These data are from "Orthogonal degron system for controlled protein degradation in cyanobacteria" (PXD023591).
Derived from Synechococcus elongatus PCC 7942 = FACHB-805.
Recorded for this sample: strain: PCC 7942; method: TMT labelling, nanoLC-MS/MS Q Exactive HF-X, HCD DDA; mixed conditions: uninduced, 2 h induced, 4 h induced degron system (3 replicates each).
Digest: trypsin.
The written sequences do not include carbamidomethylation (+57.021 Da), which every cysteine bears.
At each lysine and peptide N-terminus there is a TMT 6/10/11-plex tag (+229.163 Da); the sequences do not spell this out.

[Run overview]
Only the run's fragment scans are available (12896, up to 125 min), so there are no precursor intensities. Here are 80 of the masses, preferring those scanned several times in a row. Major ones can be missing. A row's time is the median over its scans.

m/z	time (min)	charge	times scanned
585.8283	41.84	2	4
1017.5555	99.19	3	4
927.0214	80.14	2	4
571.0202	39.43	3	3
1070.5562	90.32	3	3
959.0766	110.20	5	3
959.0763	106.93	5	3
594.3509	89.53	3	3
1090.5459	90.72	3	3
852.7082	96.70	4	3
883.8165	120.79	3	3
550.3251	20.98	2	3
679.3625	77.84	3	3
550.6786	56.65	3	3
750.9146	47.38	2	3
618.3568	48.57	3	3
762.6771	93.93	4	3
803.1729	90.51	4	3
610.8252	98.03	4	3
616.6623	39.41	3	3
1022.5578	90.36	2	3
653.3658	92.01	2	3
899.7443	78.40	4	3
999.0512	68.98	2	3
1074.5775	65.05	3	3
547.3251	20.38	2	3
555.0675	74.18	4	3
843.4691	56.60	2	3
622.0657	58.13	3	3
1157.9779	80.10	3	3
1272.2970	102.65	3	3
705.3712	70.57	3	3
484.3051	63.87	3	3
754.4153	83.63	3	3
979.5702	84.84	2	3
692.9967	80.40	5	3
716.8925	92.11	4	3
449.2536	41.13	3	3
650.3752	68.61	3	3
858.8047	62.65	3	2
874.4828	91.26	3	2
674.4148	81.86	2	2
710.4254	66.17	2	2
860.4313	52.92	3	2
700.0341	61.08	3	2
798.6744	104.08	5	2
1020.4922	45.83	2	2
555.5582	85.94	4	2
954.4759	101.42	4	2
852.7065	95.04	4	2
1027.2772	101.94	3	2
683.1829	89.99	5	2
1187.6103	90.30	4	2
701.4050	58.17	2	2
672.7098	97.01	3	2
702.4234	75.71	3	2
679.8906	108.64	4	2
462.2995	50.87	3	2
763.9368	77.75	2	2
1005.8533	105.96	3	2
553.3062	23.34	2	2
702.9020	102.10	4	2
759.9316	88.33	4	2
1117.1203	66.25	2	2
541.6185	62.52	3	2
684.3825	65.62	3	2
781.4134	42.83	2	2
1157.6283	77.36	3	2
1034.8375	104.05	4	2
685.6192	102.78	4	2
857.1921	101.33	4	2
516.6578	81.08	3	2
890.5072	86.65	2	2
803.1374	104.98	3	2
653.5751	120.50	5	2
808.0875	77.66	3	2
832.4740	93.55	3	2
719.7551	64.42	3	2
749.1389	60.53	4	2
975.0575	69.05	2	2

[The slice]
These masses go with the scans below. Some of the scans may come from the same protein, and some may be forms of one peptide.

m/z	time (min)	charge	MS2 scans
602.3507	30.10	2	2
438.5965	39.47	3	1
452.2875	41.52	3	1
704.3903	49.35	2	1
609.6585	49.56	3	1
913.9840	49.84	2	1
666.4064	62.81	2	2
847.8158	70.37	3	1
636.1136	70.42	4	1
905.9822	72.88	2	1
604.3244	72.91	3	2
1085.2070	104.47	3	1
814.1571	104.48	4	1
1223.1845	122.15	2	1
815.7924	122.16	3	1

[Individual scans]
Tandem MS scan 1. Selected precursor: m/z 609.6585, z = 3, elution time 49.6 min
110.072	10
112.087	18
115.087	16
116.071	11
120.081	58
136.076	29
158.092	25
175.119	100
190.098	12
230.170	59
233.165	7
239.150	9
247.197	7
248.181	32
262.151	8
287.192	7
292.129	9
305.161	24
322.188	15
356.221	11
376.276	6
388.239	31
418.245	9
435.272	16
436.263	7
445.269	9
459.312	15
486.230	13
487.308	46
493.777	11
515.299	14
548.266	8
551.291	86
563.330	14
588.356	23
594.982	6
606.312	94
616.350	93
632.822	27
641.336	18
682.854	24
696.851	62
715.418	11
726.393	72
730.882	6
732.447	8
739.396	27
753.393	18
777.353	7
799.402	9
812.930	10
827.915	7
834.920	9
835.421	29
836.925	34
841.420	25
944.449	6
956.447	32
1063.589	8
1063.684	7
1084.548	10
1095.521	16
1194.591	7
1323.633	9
Explained peaks: {"immonium R-NH3": 112.09, "immonium F": 120.08, "immonium Y": 136.08, "y1-NH3": 158.09, "y1": 175.12, "cleaved tag": 230.17, "b1": 287.19, "int(YQ)": 292.13, "y2-NH3": 305.16, "y2": 322.19, "b2": 388.24, "y3-NH3": 418.25, "y3": 435.27, "b6^2": 436.26, "a3": 459.31, "int(VRDD)": 486.23, "b3": 487.31, "b7^2": 493.78, "y8-NH3^2": 548.27, "b8^2": 551.29, "y4": 563.33, "a4": 588.36, "y9^2": 606.31, "b4": 616.35, "b9^2": 632.82, "b10^2": 696.85, "b5": 715.42, "y5": 726.39, "b11^2": 753.39, "y6": 841.42, "y7": 956.45, "b8-NH3": 1084.55, "y8-NH3": 1095.52, "y9-NH3": 1194.59, "y10-NH3": 1323.63}
Match: GTVEVRDDYQLFR (99%)
Source protein: Anti-sigma factor antagonist (Synpcc7942_2121, Q31LB8)

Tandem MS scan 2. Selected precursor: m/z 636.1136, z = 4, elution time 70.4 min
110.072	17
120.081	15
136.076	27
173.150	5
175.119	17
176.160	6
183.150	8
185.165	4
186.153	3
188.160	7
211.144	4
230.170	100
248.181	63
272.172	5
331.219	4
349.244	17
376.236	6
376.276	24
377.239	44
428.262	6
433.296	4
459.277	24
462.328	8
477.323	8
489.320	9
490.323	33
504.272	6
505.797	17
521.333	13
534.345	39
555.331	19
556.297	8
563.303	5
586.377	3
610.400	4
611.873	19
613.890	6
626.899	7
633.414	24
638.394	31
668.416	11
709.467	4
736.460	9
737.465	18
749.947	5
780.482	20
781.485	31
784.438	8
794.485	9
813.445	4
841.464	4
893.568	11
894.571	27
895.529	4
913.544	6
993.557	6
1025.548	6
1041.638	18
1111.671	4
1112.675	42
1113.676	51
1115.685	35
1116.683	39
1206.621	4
Explained peaks: {"immonium Y": 136.08, "y1": 175.12, "cleaved tag": 230.17, "b1": 331.22, "y4": 428.26, "b2": 459.28, "y11^2": 505.80, "y12^2": 555.33, "y13^2": 611.87, "y14^2": 668.42, "y15^2": 749.95, "b5": 784.44, "b6": 841.46, "y20^2": 993.56, "b8-H2O": 1025.55, "b9": 1206.62}
Match: TQPIDGTTYLIVGAGAGLRPVGR (99%)
Source protein: acid phosphatase (Synpcc7942_0787, Q31Q50)
Probably mixed in: FLFVGTK [z=2] - y1 376.28, y2 477.32, b2 490.32, y3 534.35, y4 633.41, b4 736.46, y5 780.48, y6 893.57

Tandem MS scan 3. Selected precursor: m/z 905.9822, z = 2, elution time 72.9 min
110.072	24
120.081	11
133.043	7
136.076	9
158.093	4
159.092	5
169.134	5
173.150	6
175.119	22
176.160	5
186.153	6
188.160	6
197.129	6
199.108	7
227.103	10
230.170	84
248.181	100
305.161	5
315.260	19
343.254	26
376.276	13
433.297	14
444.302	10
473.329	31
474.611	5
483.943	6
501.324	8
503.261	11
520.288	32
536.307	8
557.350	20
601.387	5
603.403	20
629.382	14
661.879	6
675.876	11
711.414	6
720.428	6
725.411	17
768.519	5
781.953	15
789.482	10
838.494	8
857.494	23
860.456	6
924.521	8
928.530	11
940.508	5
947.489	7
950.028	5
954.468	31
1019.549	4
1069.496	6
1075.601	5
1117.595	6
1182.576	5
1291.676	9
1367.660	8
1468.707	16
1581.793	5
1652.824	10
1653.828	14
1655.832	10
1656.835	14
Explained peaks: {"immonium F": 120.08, "y1-NH3": 158.09, "y1": 175.12, "cleaved tag": 230.17, "y2-NH3": 305.16, "a1": 315.26, "b1": 343.25, "b2": 444.30, "a3": 473.33, "b3": 501.32, "y4-NH3": 503.26, "y4": 520.29, "a4": 601.39, "b4": 629.38, "b6": 857.49, "b7": 928.53, "y8": 954.47, "y9": 1069.50, "b8": 1075.60, "y10": 1182.58, "b10": 1291.68, "y12": 1367.66, "y13": 1468.71}
Match: LTGQLDAFSEPTFR (99%)
Source protein: Anti-sigma factor antagonist (Synpcc7942_2121, Q31LB8)

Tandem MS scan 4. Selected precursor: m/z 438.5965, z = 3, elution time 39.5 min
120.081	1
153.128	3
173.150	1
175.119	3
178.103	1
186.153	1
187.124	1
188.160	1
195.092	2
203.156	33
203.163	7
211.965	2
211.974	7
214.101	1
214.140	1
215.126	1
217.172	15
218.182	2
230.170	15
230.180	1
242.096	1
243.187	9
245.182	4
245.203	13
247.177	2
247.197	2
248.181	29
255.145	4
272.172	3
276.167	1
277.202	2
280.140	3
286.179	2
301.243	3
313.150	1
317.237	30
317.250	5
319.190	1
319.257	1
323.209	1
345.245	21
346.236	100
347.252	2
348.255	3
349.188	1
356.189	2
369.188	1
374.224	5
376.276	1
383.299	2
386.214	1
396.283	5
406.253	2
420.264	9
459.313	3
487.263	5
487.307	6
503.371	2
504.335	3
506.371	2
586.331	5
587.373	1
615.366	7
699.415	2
Explained peaks: {"y1": 175.12, "cleaved tag": 230.17, "y2-NH3": 255.15, "y2": 272.17, "int(TNP)": 313.15, "y3-NH3": 369.19, "b2": 374.22, "y3": 386.21, "a3": 459.31, "y4": 487.26, "b3": 487.31, "y5": 586.33, "a4": 587.37, "b4": 615.37, "y6": 699.42}
Match: GSLQIVTNPR (99%)
Source protein: Anti-sigma factor antagonist (Synpcc7942_2121, Q31LB8)

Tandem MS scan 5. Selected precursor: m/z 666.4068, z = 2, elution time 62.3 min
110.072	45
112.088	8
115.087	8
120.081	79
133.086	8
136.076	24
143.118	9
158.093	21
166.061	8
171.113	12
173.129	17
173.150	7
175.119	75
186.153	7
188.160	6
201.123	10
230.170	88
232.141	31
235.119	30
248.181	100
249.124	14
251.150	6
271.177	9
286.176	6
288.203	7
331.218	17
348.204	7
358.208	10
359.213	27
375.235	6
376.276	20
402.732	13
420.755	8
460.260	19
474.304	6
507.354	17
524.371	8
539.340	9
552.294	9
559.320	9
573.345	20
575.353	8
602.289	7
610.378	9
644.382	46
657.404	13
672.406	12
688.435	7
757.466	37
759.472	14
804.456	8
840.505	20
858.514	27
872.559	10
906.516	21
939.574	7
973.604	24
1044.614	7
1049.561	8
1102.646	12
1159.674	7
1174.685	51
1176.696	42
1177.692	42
Explained peaks: {"immonium R-NH3": 112.09, "y1-NH3": 158.09, "y1": 175.12, "cleaved tag": 230.17, "y2-NH3": 271.18, "int(TLA)": 286.18, "y2": 288.20, "a1": 331.22, "y3-NH3": 358.21, "b1": 359.21, "y3": 375.24, "b2": 460.26, "y4": 474.30, "b3": 573.35, "y5": 575.35, "b4": 644.38, "precursor-H2O^2": 657.40, "y6": 688.44, "b5": 757.47, "y7": 759.47, "b6-H2O": 840.51, "b6": 858.51, "y8": 872.56, "b7-H2O": 939.57, "y9": 973.60, "b8": 1044.61}
Match: ETLALTVSLR (99%)
Source protein: Anti-sigma factor antagonist (Synpcc7942_2121, Q31LB8)

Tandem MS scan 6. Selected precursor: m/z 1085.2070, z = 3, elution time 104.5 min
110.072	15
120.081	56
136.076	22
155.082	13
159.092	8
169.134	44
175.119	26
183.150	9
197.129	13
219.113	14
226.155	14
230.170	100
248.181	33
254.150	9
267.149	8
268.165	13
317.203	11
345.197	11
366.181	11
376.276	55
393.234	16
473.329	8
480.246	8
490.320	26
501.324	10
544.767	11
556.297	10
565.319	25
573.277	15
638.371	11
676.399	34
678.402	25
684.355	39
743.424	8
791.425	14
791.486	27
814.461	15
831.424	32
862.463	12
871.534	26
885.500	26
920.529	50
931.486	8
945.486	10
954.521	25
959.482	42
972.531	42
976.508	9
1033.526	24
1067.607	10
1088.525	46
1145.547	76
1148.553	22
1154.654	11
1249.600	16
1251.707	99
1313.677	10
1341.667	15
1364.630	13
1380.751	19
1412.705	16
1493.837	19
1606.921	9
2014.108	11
Explained peaks: {"immonium F": 120.08, "immonium Y": 136.08, "immonium W": 159.09, "cleaved tag": 230.17, "int(GPV)": 254.15, "int(PVA)": 268.17, "int(AFF)": 366.18, "y1": 376.28, "b1": 393.23, "y6-NH3^2": 480.25, "y2": 490.32, "b2": 556.30, "y3": 676.40, "b3": 684.36, "y4": 791.43, "b4": 831.42, "y5": 862.46, "a5": 931.49, "b5": 959.48, "y6": 976.51, "y7": 1033.53, "b6": 1088.53, "b7": 1145.55, "a9": 1313.68, "b9": 1341.67, "b10": 1412.71}
Match: YYQFQEGPVAFFALDTNGNADWNK (99%)
Source protein: acid phosphatase (Synpcc7942_0787, Q31Q50)
Probably mixed in: SFTLLEPPADLLSQALAR [z=2] - y1 175.12, b3 565.32, b4 678.40, b5 791.49, y8 871.53, b6 920.53, y11 1154.65, y12 1251.71, y13 1380.75, y14 1493.84, y15 1606.92

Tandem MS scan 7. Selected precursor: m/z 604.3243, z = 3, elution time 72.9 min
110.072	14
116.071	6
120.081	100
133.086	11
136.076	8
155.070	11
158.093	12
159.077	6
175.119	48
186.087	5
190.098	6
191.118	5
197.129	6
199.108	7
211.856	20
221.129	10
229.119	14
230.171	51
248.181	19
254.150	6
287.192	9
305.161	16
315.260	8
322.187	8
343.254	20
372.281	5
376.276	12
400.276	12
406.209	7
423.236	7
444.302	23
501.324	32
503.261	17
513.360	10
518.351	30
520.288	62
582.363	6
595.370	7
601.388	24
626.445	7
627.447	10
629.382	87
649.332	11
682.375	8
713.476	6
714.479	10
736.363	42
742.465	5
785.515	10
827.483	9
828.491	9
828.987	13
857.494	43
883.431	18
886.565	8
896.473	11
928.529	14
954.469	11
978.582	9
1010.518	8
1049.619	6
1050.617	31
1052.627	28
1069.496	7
Same neutral mass as scan 3, in a different charge state and at about the same time. The peaks in common include that scan's b3, b4, b6, b7, y1, y4, y8 and y9.
Explained peaks: {"immonium F": 120.08, "y1-NH3": 158.09, "int(TG)": 159.08, "y1": 175.12, "int(GQ)": 186.09, "int(PT)": 199.11, "int(LD)": 229.12, "cleaved tag": 230.17, "y2-NH3": 305.16, "a1": 315.26, "y2": 322.19, "b1": 343.25, "y3-NH3": 406.21, "y3": 423.24, "b2": 444.30, "b3": 501.32, "y4-NH3": 503.26, "y4": 520.29, "a4": 601.39, "b4": 629.38, "y5": 649.33, "y6": 736.36, "b5": 742.47, "b6": 857.49, "y7": 883.43, "b7": 928.53, "y8": 954.47, "y9": 1069.50}
Match: LTGQLDAFSEPTFR (99%)
Source protein: Anti-sigma factor antagonist (Synpcc7942_2121, Q31LB8)

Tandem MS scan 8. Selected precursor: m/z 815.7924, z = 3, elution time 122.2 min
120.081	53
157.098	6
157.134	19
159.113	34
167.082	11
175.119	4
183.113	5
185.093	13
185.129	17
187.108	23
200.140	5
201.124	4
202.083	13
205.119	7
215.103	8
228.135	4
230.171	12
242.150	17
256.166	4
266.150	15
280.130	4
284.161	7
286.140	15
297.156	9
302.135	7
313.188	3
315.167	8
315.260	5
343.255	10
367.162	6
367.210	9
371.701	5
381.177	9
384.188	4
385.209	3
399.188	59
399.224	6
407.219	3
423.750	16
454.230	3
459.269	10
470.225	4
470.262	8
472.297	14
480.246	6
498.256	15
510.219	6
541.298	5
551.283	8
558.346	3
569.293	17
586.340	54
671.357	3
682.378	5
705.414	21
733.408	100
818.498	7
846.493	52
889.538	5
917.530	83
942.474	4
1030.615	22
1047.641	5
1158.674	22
Explained peaks: {"immonium F": 120.08, "int(PS-CO)": 157.10, "int(LA-CO)": 157.13, "int(PS-H2O)": 167.08, "int(LS-H2O)": 183.11, "int(PS)": 185.09, "int(LA)": 185.13, "y2-H2O": 187.11, "int(NI-CO)": 200.14, "int(LS)": 201.12, "int(SN)": 202.08, "y2": 205.12, "int(VD)": 215.10, "int(NI)": 228.14, "cleaved tag": 230.17, "int(LQ)": 242.15, "int(PSV-H2O)": 266.15, "int(PSV)": 284.16, "int(DVA)": 286.14, "int(LSN-H2O)": 297.16, "int(SVD)": 302.14, "int(ALQ)": 313.19, "int(LSN)": 315.17, "a1": 315.26, "b1": 343.26, "int(VDVA)": 385.21, "int(PSVD)": 399.19, "int(DVAL)": 399.22, "b2": 472.30, "int(PSVDV)": 498.26, "a3": 558.35, "int(PSVDVA)": 569.29, "b3": 586.34, "a4": 705.41, "b4": 733.41, "a5": 818.50, "b5": 846.49, "a6": 889.54, "b6": 917.53, "b7": 1030.62, "b8": 1158.67}
Match: LENFLALQPSVDVALSNISVS (90%)
Source protein: Anti-sigma factor antagonist (Synpcc7942_2121, Q31LB8)

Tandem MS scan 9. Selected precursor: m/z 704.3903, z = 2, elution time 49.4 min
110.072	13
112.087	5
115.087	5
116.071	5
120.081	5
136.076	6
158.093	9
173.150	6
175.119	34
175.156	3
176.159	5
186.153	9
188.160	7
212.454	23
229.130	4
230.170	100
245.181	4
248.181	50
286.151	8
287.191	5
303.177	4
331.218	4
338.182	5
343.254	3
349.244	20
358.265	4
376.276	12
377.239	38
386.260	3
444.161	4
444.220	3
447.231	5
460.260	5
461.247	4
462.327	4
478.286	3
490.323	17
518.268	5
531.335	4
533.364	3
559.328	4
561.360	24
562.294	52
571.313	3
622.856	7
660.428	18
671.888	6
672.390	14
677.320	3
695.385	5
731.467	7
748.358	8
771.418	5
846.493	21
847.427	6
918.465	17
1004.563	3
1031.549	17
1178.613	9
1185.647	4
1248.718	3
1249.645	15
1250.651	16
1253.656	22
Explained peaks: {"immonium R-NH3": 112.09, "immonium F": 120.08, "y1-NH3": 158.09, "y1": 175.12, "y2-NH3": 229.13, "cleaved tag": 230.17, "y3-NH3": 286.15, "y3": 303.18, "a1": 349.24, "b1": 377.24, "y5-NH3": 444.22, "y5": 461.25, "a2": 462.33, "b2": 490.32, "a3": 533.36, "b3": 561.36, "y6": 562.29, "b4": 660.43, "y7": 677.32, "precursor-H2O^2": 695.39, "b5": 731.47, "y8": 748.36, "b6": 846.49, "y9": 847.43, "y10": 918.47, "b8": 1004.56, "y11": 1031.55}
Match: FIAVADTGTGAR (99%)
Source protein: acid phosphatase (Synpcc7942_0787, Q31Q50)

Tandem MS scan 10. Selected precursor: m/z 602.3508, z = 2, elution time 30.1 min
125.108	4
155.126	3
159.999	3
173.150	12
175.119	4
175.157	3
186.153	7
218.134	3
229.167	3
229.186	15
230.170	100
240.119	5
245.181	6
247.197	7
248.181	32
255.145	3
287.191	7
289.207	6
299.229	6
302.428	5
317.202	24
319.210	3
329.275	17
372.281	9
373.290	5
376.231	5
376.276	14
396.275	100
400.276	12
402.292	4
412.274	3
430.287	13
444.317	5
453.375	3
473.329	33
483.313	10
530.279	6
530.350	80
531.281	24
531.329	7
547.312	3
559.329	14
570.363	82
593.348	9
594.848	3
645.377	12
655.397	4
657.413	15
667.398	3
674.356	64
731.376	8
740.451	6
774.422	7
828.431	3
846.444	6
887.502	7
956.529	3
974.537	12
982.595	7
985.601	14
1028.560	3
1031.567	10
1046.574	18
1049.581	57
Explained peaks: {"cleaved tag": 230.17, "a1": 289.21, "b1": 317.20, "y1": 376.28, "a2": 402.29, "b2-H2O": 412.27, "b2": 430.29, "y2": 473.33, "y3": 530.35, "a3": 531.33, "b3": 559.33, "precursor-H2O^2": 593.35, "y4": 645.38, "b4": 674.36, "b5": 731.38, "y5": 774.42, "b6": 828.43, "y6": 887.50}
Match: SLEDGPK (99%)
Source protein: Anti-sigma factor antagonist (Synpcc7942_2121, Q31LB8)

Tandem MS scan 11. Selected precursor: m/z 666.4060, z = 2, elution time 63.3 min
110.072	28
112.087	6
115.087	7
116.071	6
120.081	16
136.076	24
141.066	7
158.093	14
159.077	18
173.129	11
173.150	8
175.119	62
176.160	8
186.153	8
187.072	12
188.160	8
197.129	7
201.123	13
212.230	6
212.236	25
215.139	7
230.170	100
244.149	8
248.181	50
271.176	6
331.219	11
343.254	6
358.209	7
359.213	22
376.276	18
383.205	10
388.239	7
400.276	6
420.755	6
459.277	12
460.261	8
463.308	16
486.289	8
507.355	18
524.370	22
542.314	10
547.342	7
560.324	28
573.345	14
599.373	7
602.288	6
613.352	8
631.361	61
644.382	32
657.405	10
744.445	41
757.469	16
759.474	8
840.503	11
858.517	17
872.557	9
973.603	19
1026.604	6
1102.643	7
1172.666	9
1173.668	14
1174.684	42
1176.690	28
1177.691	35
Same precursor as scan 5. The peaks in common include that scan's b3, b4, b5, b6, y1, y7, y8 and y9.
Explained peaks: {"immonium R-NH3": 112.09, "y1-NH3": 158.09, "y1": 175.12, "cleaved tag": 230.17, "y2-NH3": 271.18, "a1": 331.22, "y3-NH3": 358.21, "b1": 359.21, "b2": 460.26, "b3": 573.35, "b4": 644.38, "precursor-H2O^2": 657.41, "b5": 757.47, "y7": 759.47, "b6-H2O": 840.50, "b6": 858.52, "y8": 872.56, "y9": 973.60, "b8-H2O": 1026.60}
Match: ETLALTVSLR (99%)
Source protein: Anti-sigma factor antagonist (Synpcc7942_2121, Q31LB8)

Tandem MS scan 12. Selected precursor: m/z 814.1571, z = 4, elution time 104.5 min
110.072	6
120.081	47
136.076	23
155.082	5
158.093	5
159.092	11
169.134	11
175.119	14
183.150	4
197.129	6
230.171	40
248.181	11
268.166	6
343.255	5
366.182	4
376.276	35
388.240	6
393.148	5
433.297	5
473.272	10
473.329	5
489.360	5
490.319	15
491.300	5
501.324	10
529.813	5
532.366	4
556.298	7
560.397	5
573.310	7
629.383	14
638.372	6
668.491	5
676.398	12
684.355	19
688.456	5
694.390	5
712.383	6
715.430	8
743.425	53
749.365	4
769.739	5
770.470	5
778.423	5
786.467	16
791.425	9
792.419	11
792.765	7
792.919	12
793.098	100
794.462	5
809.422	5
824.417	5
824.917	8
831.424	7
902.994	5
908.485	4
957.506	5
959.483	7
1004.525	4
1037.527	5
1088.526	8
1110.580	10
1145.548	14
The same neutral mass as scan 6, in a different charge state and at about the same time. The peaks in common include that scan's b4, b5, b6, b7, y1, y2, y3 and y4.
Explained peaks: {"immonium F": 120.08, "immonium Y": 136.08, "immonium W": 159.09, "cleaved tag": 230.17, "int(PVA)": 268.17, "int(AFF)": 366.18, "y1": 376.28, "y2": 490.32, "b2": 556.30, "y3": 676.40, "b3": 684.36, "y4": 791.43, "b4": 831.42, "b5": 959.48, "b6": 1088.53, "b7": 1145.55}
Match: YYQFQEGPVAFFALDTNGNADWNK (90%)
Source protein: acid phosphatase (Synpcc7942_0787, Q31Q50)

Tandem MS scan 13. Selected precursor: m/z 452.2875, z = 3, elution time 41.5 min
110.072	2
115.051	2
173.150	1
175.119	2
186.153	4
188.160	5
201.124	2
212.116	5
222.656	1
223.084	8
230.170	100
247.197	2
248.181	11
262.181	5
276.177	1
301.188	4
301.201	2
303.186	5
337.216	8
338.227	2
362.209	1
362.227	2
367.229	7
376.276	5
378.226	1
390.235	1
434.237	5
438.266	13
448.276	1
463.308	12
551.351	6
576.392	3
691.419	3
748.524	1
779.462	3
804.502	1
Explained peaks: {"immonium H": 110.07, "cleaved tag": 230.17, "b3^2": 276.18, "b1": 367.23, "y1": 376.28, "b5^2": 390.24, "b2": 438.27, "y2": 463.31, "b3": 551.35, "y3": 576.39, "y4": 691.42, "b5": 779.46, "y5": 804.50}
Match: HAILDLSK (99%)
Source protein: Anti-sigma factor antagonist (Synpcc7942_2121, Q31LB8)

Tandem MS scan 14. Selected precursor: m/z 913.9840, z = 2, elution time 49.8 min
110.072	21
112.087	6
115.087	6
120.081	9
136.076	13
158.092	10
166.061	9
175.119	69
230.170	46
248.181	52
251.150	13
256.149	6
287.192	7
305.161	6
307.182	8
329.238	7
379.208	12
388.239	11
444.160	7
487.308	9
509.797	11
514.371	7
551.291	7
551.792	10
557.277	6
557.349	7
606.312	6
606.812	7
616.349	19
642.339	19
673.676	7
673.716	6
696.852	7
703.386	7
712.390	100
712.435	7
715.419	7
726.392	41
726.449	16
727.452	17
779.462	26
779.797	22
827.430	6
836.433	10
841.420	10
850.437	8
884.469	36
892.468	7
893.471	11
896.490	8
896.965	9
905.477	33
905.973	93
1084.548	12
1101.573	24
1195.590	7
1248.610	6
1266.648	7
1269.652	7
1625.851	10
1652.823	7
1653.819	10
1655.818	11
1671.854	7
The same neutral mass as scan 1, at another charge and at about the same time. Recurring here: scan 1's b4, b5, b8^2, b10^2, y1, y5, y6 and y9^2.
Explained peaks: {"immonium R-NH3": 112.09, "immonium F": 120.08, "immonium Y": 136.08, "y1-NH3": 158.09, "y1": 175.12, "cleaved tag": 230.17, "b1": 287.19, "y2-NH3": 305.16, "b2": 388.24, "b3": 487.31, "b8^2": 551.29, "y9^2": 606.31, "y9^2 iso1": 606.81, "b4": 616.35, "b10^2": 696.85, "b5": 715.42, "y5": 726.39, "y6": 841.42, "precursor-NH3^2": 905.48, "b8-NH3": 1084.55, "b8": 1101.57}
Match: GTVEVRDDYQLFR (99%)
Source protein: Anti-sigma factor antagonist (Synpcc7942_2121, Q31LB8)

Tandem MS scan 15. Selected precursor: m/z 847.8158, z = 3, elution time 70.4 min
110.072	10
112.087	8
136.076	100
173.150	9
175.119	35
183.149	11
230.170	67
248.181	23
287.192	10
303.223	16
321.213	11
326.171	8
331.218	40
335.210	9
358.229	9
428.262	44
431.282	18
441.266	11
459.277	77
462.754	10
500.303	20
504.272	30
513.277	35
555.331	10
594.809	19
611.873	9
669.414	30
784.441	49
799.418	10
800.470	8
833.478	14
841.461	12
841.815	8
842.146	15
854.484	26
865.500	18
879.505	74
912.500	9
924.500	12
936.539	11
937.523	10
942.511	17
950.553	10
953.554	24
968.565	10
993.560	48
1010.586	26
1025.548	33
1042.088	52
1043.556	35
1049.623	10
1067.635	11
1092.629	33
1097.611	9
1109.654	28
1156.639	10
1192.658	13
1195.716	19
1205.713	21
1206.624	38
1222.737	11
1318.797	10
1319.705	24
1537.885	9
The same neutral mass as scan 2, at another charge and at about the same time. Shared peaks include scan 2's b5, b6, b9, y1, y4, y12^2, y13^2 and y20^2.
Explained peaks: {"immonium R-NH3": 112.09, "immonium Y": 136.08, "y1": 175.12, "cleaved tag": 230.17, "a1": 303.22, "int(PID)": 326.17, "b1": 331.22, "y4": 428.26, "a2": 431.28, "b2-H2O": 441.27, "b2": 459.28, "y12^2": 555.33, "y13^2": 611.87, "b4": 669.41, "b5": 784.44, "y16^2": 800.47, "b6": 841.46, "precursor-H2O^3": 841.82, "precursor-NH3^3": 842.15, "y9-NH3": 865.50, "y18^2": 879.51, "b7-H2O": 924.50, "y10-NH3": 936.54, "b7": 942.51, "y20^2": 993.56, "y11": 1010.59, "b8-H2O": 1025.55, "y21^2": 1042.09, "b8": 1043.56, "y12-NH3": 1092.63, "b20-NH3^2": 1097.61, "y12": 1109.65, "y13-NH3": 1205.71, "b9": 1206.62, "y13": 1222.74, "y14-NH3": 1318.80, "b10": 1319.71}
Match: TQPIDGTTYLIVGAGAGLRPVGR (99%)
Source protein: acid phosphatase (Synpcc7942_0787, Q31Q50)

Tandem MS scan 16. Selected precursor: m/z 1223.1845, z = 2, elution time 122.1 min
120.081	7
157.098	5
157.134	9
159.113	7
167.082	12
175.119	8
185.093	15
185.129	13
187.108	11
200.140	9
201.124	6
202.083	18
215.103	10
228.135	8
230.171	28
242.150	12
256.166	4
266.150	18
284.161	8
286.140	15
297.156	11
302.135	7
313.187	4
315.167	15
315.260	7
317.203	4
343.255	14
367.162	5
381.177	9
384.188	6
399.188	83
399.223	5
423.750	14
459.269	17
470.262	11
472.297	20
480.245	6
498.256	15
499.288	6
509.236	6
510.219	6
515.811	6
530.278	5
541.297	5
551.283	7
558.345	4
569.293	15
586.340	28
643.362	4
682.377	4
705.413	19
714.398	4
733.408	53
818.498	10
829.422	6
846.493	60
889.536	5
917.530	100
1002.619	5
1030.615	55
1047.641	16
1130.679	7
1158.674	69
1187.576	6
The same neutral mass as scan 8, in a different charge state and at about the same time. The peaks in common include scan 8's b1, b2, b3, b4, b5, b6, b7 and b8.
Explained peaks: {"immonium F": 120.08, "int(PS-CO)": 157.10, "int(LA-CO)": 157.13, "int(PS-H2O)": 167.08, "int(PS)": 185.09, "int(LA)": 185.13, "y2-H2O": 187.11, "int(NI-CO)": 200.14, "int(LS)": 201.12, "int(SN)": 202.08, "int(VD)": 215.10, "int(NI)": 228.14, "cleaved tag": 230.17, "int(LQ)": 242.15, "int(PSV-H2O)": 266.15, "int(PSV)": 284.16, "int(DVA)": 286.14, "int(LSN-H2O)": 297.16, "int(SVD)": 302.14, "int(ALQ)": 313.19, "int(LSN)": 315.17, "a1": 315.26, "b1": 343.26, "int(PSVD)": 399.19, "int(DVAL)": 399.22, "b2": 472.30, "int(PSVDV)": 498.26, "a3": 558.35, "int(PSVDVA)": 569.29, "b3": 586.34, "a4": 705.41, "b4": 733.41, "a5": 818.50, "b5": 846.49, "a6": 889.54, "b6": 917.53, "a7": 1002.62, "b7": 1030.62, "a8": 1130.68, "b8": 1158.67}
Match: LENFLALQPSVDVALSNISVS (90%)
Source protein: Anti-sigma factor antagonist (Synpcc7942_2121, Q31LB8)

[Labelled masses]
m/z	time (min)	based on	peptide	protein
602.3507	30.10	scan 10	SLEDGPK	Anti-sigma factor antagonist (Q31LB8)
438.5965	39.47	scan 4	GSLQIVTNPR	Anti-sigma factor antagonist (Q31LB8)
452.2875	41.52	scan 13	HAILDLSK	Anti-sigma factor antagonist (Q31LB8)
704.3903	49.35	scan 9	FIAVADTGTGAR	acid phosphatase (Q31Q50)
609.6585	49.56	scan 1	GTVEVRDDYQLFR	Anti-sigma factor antagonist (Q31LB8)
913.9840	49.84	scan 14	GTVEVRDDYQLFR	Anti-sigma factor antagonist (Q31LB8)
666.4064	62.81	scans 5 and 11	ETLALTVSLR	Anti-sigma factor antagonist (Q31LB8)
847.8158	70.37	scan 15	TQPIDGTTYLIVGAGAGLRPVGR	acid phosphatase (Q31Q50)
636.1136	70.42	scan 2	TQPIDGTTYLIVGAGAGLRPVGR	acid phosphatase (Q31Q50)
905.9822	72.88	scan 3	LTGQLDAFSEPTFR	Anti-sigma factor antagonist (Q31LB8)
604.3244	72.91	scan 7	LTGQLDAFSEPTFR	Anti-sigma factor antagonist (Q31LB8)
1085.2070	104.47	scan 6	YYQFQEGPVAFFALDTNGNADWNK	acid phosphatase (Q31Q50)
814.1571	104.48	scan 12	YYQFQEGPVAFFALDTNGNADWNK	acid phosphatase (Q31Q50)
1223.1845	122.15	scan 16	LENFLALQPSVDVALSNISVS	Anti-sigma factor antagonist (Q31LB8)
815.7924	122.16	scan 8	LENFLALQPSVDVALSNISVS	Anti-sigma factor antagonist (Q31LB8)

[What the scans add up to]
- Scans 1, 3, 4, 5, 7, 8, 10, 11, 13, 14 and 16: 7 peptides of Anti-sigma factor antagonist (Synpcc7942_2121, Q31LB8). These scans cover residues 11-47, 53-67, 91-100 and 110-130 of its 130 residues.
- Scans 2, 6, 9, 12 and 15: 3 peptides of acid phosphatase (Synpcc7942_0787, Q31Q50). These scans cover residues 46-57, 141-164 and 228-250 of its 292 residues.